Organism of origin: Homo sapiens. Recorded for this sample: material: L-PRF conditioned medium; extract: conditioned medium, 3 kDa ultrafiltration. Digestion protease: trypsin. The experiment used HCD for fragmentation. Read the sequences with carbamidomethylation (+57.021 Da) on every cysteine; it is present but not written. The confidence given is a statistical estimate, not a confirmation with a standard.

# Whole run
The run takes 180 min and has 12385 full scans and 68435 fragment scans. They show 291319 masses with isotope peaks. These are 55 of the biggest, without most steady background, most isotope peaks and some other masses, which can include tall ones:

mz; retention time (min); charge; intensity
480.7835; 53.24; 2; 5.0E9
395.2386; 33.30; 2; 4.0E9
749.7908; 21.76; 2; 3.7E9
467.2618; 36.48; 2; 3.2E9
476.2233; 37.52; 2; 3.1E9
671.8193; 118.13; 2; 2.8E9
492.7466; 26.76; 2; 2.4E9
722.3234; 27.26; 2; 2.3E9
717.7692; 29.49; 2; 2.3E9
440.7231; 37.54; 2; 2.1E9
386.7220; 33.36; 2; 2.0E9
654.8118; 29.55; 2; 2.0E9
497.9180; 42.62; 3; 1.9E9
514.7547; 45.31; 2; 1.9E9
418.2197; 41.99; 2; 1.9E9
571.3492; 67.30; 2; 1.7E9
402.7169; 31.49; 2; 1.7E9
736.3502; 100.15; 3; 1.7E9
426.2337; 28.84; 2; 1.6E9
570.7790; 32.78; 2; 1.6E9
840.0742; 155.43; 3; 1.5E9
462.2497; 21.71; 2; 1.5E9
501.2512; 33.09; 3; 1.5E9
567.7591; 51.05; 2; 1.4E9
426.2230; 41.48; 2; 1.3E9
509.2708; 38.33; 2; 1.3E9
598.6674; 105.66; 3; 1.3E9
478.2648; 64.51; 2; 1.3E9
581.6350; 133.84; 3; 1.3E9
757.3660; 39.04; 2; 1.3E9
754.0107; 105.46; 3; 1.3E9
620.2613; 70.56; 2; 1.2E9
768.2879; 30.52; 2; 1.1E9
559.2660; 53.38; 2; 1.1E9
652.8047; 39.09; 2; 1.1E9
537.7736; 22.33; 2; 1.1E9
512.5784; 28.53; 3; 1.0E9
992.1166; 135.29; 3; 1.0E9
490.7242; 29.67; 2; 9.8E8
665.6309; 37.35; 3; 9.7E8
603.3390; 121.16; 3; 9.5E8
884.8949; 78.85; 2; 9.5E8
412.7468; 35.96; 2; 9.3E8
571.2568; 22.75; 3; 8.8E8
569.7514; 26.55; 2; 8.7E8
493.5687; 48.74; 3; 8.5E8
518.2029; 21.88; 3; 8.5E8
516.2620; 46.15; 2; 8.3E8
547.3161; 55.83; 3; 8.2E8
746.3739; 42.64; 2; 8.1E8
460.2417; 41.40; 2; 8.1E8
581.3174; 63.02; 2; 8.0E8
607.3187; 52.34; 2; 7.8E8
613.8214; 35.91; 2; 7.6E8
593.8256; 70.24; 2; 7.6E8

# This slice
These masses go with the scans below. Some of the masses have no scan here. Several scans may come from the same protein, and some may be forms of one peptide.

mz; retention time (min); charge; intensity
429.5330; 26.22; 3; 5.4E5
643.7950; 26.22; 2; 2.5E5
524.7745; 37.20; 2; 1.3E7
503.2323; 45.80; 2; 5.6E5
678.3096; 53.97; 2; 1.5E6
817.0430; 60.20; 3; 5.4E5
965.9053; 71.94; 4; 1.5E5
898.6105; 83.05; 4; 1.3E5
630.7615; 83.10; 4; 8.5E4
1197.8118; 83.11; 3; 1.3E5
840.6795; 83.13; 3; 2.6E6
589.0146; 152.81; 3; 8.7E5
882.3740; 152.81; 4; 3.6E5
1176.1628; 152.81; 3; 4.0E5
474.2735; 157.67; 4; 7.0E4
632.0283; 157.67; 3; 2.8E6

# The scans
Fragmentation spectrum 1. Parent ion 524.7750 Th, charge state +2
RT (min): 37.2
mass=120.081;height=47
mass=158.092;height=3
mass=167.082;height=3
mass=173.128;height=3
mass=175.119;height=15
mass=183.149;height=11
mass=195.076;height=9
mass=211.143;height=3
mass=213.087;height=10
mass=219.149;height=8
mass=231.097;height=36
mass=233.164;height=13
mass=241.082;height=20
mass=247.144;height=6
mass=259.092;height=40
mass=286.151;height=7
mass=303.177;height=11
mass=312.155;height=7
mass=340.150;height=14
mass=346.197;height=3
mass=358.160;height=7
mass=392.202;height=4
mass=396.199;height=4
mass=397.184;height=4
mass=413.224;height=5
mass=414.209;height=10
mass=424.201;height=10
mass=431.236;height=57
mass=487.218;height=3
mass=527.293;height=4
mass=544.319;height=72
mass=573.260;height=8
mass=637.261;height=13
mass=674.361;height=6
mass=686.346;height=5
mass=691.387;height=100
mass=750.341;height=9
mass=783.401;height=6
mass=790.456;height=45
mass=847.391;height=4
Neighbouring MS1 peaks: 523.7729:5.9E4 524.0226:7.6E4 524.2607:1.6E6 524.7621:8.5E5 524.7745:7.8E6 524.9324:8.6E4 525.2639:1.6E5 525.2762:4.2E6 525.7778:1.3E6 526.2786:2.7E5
Peak labels: y1 +R (175.119), y2 +Q (303.177), y3 +Q (431.236), y4 +I (544.319), y5 +F (691.387), y5^2 (346.197), y6 +V (790.456), b2 +EE (259.092), b3 +V (358.160), y1-17 (158.092), y2-17 (286.151), y3-18 (413.224), y3-17 (414.209), y4-17 (527.293), y5-17 (674.361), b2-18 (241.082), b3-18 (340.150), b4-18 (487.218), a2 (231.097), int(VF-28) (219.149), int(VF) (247.144), imm F (120.081)
Proposed peptide: EEVFIQQR (confidence 0.99)

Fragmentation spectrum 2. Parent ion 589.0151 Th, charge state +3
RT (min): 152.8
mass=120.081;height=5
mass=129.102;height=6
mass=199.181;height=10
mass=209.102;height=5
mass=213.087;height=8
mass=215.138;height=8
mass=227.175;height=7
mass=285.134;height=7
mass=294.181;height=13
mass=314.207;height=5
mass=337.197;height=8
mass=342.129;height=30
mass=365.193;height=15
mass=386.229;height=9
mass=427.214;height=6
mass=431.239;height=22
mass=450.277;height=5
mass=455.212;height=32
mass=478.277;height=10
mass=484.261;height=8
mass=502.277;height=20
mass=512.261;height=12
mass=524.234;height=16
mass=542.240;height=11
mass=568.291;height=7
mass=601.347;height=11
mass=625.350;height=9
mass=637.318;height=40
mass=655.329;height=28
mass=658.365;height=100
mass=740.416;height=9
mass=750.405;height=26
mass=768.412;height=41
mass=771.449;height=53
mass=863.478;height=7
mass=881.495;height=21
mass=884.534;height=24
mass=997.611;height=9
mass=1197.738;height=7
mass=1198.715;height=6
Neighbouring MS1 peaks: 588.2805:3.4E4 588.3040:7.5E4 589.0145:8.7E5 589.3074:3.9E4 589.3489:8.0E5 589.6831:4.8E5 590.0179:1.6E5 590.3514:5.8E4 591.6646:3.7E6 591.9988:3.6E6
Peak labels: y2 +FK (294.181), y3 +H (431.239), y4 +A (502.277), y5 +V (601.347), y6 +G (658.365), y7 +L (771.449), y7^2 (386.229), y8 +L (884.534), y9 +L (997.611), y11 +SI (1197.738), b4 (455.212), b5 +I (568.291), b6 +S (655.329), b7 +I (768.412), b8 +L (881.495), y1-18 (129.102), b6-18 (637.318), b7-18 (750.405), b8-18 (863.478), a7 (740.416), int(IL-28) (199.181), int(AH) (209.102), int(PD) (213.087), int(IL) (227.175), int(HF) (285.134), int(ISI) (314.207), int(PDE) (342.129), int(GVAH) (365.193), imm F (120.081)
Proposed peptide: IPDEISILLLGVAHFK (confidence 0.95)

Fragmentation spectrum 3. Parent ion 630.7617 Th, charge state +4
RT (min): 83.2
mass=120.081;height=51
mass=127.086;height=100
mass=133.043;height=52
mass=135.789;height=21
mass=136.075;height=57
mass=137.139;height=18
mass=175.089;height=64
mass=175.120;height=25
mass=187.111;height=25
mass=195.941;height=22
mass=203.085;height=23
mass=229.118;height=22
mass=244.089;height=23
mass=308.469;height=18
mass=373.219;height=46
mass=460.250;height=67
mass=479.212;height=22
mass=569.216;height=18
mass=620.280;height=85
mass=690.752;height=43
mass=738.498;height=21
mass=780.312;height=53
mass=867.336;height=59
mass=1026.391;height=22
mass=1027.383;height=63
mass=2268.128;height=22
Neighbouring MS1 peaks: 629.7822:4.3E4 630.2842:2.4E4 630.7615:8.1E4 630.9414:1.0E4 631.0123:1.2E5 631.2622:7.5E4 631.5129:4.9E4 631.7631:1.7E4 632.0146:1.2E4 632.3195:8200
Peak labels: y1 +R (175.120), y3 +PT (373.219), y3^2 (187.111), y4 +S (460.250), y5 +C (620.280), y6 +C (780.312), y7 +S (867.336), y8 +C (1027.383), b2 +AM (203.085), y9-18^2 (569.216), y11-18^2 (690.752), a2 (175.089), int(ID) (229.118), int(YSID) (479.212), imm C(cam) (133.043), imm Y (136.075)
Proposed peptide: AMYSIDINDVQDQCSCCSPTR (confidence 0.90)

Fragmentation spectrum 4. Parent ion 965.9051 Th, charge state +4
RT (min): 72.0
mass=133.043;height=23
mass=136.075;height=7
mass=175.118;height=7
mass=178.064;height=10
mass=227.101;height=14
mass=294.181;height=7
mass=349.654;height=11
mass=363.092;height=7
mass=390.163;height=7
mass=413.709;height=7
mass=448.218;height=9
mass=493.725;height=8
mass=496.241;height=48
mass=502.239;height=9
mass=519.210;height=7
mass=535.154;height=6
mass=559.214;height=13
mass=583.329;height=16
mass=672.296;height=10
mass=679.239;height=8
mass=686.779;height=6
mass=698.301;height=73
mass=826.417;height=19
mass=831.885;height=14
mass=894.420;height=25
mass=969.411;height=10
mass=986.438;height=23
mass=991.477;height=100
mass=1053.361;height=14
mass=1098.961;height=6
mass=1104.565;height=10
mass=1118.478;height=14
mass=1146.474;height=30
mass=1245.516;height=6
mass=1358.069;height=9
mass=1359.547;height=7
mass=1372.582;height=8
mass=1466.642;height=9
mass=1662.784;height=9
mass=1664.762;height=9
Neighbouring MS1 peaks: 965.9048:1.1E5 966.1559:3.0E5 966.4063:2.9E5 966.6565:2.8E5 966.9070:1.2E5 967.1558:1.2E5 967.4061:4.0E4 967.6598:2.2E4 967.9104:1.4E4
Peak labels: y1 +R (175.118), y5 (698.301), y5^2 (349.654), y7 +PV (894.420), y8 +P (991.477), y8^2 (496.241), y9 +L (1104.565), y12 +SCD (1466.642), y14 +PV (1662.784), y14^2 (831.885), y16^2 +CD (969.411), y18^2 +CV (1098.961), y22^2 (1358.069), b5 (583.329), b7 +DQ (826.417), b7^2 (413.709), b8 +C (986.438), b8^2 (493.725), b9 +C (1146.474), b11 +PE (1372.582), b11^2 (686.779), a9 (1118.478), int(PE) (227.101), int(PPV) (294.181), int(SCD) (363.092), int(PEY) (390.163), int(PEYE) (519.210), int(PVSCD) (559.214), int(PVSCDL) (672.296), int(PEYEC) (679.239), imm C(cam) (133.043), imm Y (136.075)
Proposed peptide: LRQNADQCCPEYECVCDPVSCDLPPVPHCER (confidence 0.90)

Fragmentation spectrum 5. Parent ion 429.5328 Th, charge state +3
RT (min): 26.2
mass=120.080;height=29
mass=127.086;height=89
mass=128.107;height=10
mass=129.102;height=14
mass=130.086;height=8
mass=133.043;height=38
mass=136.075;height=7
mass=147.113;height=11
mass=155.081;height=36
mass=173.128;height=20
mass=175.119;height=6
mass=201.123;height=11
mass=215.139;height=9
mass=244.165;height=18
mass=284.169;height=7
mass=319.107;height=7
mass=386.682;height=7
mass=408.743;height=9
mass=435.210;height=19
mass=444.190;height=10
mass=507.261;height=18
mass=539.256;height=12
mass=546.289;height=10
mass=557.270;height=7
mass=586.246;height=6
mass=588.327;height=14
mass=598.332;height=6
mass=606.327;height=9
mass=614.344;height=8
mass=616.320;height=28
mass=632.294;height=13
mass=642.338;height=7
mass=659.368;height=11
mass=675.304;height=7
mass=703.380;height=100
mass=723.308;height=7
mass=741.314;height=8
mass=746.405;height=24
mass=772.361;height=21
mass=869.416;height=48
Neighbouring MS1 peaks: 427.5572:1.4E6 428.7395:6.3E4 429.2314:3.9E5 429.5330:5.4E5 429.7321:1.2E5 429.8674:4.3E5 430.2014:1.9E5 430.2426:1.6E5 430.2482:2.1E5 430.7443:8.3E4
Peak labels: y1 +K (147.113), y2 +H (284.169), y5 +FDE (675.304), y6 +P (772.361), y6^2 (386.682), y7 +P (869.416), y7^2 (435.210), b2 +VT (201.123), y1-18 (129.102), y1-17 (130.086), a2 (173.128), int(TGC) (319.107), int(PPFDE) (586.246), int(PPFDEH) (723.308), imm F (120.080), imm C(cam) (133.043)
Proposed peptide: VTGCPPFDEHK (confidence 0.99)

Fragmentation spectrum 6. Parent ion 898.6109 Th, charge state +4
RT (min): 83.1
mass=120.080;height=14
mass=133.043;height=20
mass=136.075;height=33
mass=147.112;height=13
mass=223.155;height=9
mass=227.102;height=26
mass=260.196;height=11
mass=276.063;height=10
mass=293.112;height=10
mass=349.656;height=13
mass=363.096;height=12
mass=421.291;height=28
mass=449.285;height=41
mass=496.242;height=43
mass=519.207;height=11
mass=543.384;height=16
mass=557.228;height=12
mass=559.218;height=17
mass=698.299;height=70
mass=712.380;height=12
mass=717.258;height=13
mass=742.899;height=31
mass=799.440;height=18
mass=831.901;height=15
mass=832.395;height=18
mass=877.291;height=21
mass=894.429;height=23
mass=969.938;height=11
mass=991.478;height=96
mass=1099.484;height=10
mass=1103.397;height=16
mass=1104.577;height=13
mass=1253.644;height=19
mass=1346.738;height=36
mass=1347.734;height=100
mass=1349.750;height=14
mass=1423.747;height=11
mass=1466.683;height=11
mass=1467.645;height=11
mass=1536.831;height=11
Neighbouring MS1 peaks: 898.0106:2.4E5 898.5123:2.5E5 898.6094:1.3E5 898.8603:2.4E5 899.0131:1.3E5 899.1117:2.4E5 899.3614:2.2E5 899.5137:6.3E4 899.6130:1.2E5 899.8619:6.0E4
Against scan 4, this peptide measures about 269.18 Da lighter. Shared peaks include that scan's y5, y5^2, y7, y8, y8^2, y9 and y14^2. Shifted by that mass: that scan's b7 to 557.228 (b5 here), b8 to 717.258 (b6 here), b9 to 877.291 (b7 here), b11 to 1103.397 (b9 here).
Peak labels: y5 (698.299), y5^2 (349.656), y7 +PV (894.429), y8 +P (991.478), y8^2 (496.242), y9 +L (1104.577), y14^2 (831.901), b5 (557.228), b6 +C (717.258), b7 +C (877.291), b9 +PE (1103.397), int(PE) (227.102), int(CD) (276.063), int(EY) (293.112), int(SCD) (363.096), int(PEYE) (519.207), int(PVSCD) (559.218), imm C(cam) (133.043), imm Y (136.075), y14^2 isotope (832.395)
Proposed peptide: QNADQCCPEYECVCDPVSCDLPPVPHCER (confidence 0.90)

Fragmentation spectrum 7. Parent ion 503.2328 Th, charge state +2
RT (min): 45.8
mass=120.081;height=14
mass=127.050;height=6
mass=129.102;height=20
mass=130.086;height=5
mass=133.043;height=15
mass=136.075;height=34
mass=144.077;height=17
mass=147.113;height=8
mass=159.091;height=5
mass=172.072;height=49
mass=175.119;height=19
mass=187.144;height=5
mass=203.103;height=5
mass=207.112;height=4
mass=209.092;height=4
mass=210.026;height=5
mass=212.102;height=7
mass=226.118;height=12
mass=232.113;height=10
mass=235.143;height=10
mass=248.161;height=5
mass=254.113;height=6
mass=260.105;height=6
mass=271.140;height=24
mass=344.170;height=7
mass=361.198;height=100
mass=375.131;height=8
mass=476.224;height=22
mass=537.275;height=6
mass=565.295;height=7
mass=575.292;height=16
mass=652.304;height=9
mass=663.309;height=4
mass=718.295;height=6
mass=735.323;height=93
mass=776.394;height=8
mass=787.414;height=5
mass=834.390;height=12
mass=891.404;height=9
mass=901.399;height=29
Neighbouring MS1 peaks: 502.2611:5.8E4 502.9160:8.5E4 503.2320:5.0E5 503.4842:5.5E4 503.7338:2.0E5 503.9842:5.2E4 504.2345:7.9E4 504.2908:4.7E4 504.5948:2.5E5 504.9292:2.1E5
Peak labels: y1 +R (175.119), y2 +W (361.198), y3 +D (476.224), y4 +V (575.292), y5 +C (735.323), y6 +V (834.390), y7 +G (891.404), b2 +NG (172.072), b3 +V (271.140), y2-17 (344.170), y5-17 (718.295), b3-17 (254.113), a2 (144.077), int(VC-28) (232.113), int(VC) (260.105), int(CVD) (375.131), imm C(cam) (133.043), imm W (159.091)
Proposed peptide: NGVCVDWR (confidence 0.99)

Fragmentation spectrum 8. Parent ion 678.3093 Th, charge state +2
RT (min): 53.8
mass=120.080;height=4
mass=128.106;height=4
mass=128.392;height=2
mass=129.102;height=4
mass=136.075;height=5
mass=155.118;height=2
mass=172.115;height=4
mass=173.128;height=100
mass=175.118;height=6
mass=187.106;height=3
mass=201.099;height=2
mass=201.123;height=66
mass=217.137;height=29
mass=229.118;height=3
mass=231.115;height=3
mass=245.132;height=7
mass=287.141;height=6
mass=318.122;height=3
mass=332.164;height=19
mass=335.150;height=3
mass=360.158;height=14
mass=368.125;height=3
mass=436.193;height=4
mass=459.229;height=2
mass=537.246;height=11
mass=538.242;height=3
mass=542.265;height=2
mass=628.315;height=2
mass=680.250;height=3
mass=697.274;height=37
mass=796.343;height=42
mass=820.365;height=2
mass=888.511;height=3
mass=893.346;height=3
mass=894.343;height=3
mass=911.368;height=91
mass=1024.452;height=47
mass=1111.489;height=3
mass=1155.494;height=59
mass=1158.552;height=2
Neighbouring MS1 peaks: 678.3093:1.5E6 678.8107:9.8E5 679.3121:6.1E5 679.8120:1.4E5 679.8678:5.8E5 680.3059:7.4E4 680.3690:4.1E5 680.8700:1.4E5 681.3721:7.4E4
Peak labels: y1 +R (175.118), y2 +C (335.150), y3 +T (436.193), y4 +T (537.246), y5 +C (697.274), y6 +V (796.343), y7 +D (911.368), y8 +I (1024.452), y9 +M (1155.494), b2 +TV (201.123), b3 +M (332.164), y2-17 (318.122), y5-17 (680.250), y7-17 (894.343), b5-18 (542.265), a2 (173.128), int(MI-28) (217.137), int(ID) (229.118), int(VM) (231.115), int(MI) (245.132), int(MID) (360.158), int(VMID) (459.229)
Proposed peptide: TVMIDVCTTCR (confidence 0.99)

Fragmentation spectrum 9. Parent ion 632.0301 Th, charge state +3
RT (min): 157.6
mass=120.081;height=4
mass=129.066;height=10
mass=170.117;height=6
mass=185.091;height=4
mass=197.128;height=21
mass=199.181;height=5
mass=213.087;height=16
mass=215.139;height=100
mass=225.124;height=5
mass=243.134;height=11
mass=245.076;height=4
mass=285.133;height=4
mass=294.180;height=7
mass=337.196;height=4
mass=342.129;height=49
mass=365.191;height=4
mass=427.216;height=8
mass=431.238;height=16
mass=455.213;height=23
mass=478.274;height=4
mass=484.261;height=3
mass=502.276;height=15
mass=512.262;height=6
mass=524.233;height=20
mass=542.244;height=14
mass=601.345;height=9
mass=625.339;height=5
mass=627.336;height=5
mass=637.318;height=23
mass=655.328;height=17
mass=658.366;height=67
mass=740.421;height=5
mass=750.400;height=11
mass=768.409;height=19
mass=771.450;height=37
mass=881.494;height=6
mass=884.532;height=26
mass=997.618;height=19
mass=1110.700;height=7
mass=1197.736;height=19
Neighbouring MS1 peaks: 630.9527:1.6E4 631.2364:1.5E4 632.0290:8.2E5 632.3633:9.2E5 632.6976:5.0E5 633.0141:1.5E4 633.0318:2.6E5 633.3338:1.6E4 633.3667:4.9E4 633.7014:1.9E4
Compared with scan 2, this peptide measures about 129.04 Da heavier. The peaks in common include scan 2's y3, y4, y5, y6, y7, y8, y9 and y11.
Peak labels: y2 +FK (294.180), y3 +H (431.238), y4 +A (502.276), y5 +V (601.345), y6 +G (658.366), y7 +L (771.450), y8 +L (884.532), y9 +L (997.618), y10 +I (1110.700), y11 +S (1197.736), b2 +EI (243.134), b4 +PD (455.213), b2-18 (225.124), a2 (215.139), a4 (427.216), int(PD-28) (185.091), int(PD) (213.087), int(DE) (245.076), int(HF) (285.133), int(PDE) (342.129), int(GVAH) (365.191), int(PDEIS) (542.244), int(PDEISI) (655.328), imm F (120.081)
Proposed peptide: EIPDEISILLLGVAHFK (confidence 0.99)

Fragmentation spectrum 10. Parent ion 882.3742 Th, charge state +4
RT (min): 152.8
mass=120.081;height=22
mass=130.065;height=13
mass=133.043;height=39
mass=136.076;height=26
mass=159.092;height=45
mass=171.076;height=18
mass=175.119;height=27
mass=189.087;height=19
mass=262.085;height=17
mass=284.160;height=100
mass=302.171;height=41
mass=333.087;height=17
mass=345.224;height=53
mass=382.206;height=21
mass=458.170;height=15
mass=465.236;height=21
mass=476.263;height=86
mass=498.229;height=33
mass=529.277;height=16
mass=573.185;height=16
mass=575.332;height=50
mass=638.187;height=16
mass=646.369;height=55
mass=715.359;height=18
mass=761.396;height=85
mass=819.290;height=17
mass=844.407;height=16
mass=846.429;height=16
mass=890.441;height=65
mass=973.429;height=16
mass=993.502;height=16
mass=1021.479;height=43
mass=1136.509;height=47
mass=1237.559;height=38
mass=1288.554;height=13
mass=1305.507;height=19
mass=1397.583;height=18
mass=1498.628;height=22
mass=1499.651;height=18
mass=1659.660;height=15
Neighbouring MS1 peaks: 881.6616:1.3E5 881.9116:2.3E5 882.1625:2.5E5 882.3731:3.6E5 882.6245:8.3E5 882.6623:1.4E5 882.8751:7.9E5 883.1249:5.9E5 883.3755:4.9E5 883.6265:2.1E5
Peak labels: y1 +R (175.119), y3 +GL (345.224), y4 +M (476.263), y5 +V (575.332), y6 +A (646.369), y7 +D (761.396), y8 +E (890.441), y9 +M (1021.479), y10 +D (1136.509), y11 +T (1237.559), y12 +C (1397.583), y13 +T (1498.628), b2 +ST (189.087), b3 +I (302.171), b4 +Y (465.236), b8 (846.429), b9 +F (993.502), b2-18 (171.076), b3-18 (284.160), int(CT) (262.085), int(GCD) (333.087), int(PVGQ) (382.206), int(PVGQF) (529.277), int(PVGQFW) (715.359), imm F (120.081), imm C(cam) (133.043), imm Y (136.076), imm W (159.092)
Proposed peptide: STIYPVGQFWEEGCDVCTCTDMEDAVMGLR (confidence 0.99)

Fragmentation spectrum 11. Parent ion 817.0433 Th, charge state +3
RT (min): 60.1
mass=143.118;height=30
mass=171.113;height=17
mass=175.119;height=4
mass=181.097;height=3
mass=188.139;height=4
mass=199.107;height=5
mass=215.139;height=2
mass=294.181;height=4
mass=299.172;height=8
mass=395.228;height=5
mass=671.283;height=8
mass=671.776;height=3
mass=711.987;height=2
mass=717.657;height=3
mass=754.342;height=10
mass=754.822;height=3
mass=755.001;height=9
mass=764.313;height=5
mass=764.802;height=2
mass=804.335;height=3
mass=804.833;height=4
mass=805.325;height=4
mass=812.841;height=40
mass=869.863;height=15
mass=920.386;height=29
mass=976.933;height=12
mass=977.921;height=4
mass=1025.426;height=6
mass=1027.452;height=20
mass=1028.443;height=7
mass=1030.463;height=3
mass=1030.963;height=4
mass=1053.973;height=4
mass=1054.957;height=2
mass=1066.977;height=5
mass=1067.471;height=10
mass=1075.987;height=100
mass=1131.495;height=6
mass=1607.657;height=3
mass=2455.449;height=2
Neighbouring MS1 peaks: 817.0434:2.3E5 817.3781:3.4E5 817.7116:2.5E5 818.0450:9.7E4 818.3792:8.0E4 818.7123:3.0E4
Peak labels: y1 +R (175.119), y8 (1025.426), y10^2 +CR (671.283), y12^2 +GE (764.313), y13^2 +P (812.841), y14^2 +N (869.863), y15^2 +T (920.386), y16^2 +L (976.933), y17^2 +T (1027.452), y18^2 +P (1075.987), y18^3 (717.657), b2 +GL (171.113), b3 +Q (299.172), y13-17 (1607.657), y13-17^2 (804.335), y18-18^2 (1066.977), y18-17^2 (1067.471), y19-17^2 (1131.495), a2 (143.118), int(PT-18) (181.097), int(PT) (199.107), int(TL) (215.139), y13-17^2 isotope (804.833)
Proposed peptide: GLQPTLTNPGECRPNFTCACR (confidence 0.99)

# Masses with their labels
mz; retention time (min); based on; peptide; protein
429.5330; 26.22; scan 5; VTGCPPFDEHK; VWF
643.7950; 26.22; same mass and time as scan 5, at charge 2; VTGCPPFDEHK; VWF
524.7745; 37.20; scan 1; EEVFIQQR; VWF
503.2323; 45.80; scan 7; NGVCVDWR; VWF
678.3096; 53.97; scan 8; TVMIDVCTTCR; VWF
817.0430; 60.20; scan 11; GLQPTLTNPGECRPNFTCACR; VWF
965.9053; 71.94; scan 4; LRQNADQCCPEYECVCDPVSCDLPPVPHCER; VWF
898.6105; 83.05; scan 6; QNADQCCPEYECVCDPVSCDLPPVPHCER; VWF
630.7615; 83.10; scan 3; AMYSIDINDVQDQCSCCSPTR; VWF
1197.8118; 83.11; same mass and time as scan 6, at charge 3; QNADQCCPEYECVCDPVSCDLPPVPHCER; VWF
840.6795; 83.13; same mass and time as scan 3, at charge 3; AMYSIDINDVQDQCSCCSPTR; VWF
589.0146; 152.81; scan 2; IPDEISILLLGVAHFK; SERPINF1
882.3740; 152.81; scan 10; STIYPVGQFWEEGCDVCTCTDMEDAVMGLR; VWF
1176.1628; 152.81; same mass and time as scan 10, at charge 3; STIYPVGQFWEEGCDVCTCTDMEDAVMGLR; VWF
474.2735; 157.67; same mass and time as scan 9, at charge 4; EIPDEISILLLGVAHFK; SERPINF1
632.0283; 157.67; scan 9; EIPDEISILLLGVAHFK; SERPINF1

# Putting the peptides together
- Scans 1, 3, 4, 5, 6, 7, 8, 10 and 11: 9 peptides of von Willebrand factor (VWF, P04275). These scans cover residues 2187-2194, 2312-2363, 2435-2464, 2538-2545, 2594-2604, 2690-2700 and 2758-2778 of its 2813 residues.
- Scans 2 and 9: 2 peptides of Pigment epithelium-derived factor (SERPINF1, P36955). These scans cover residues 198-214 of its 418 residues.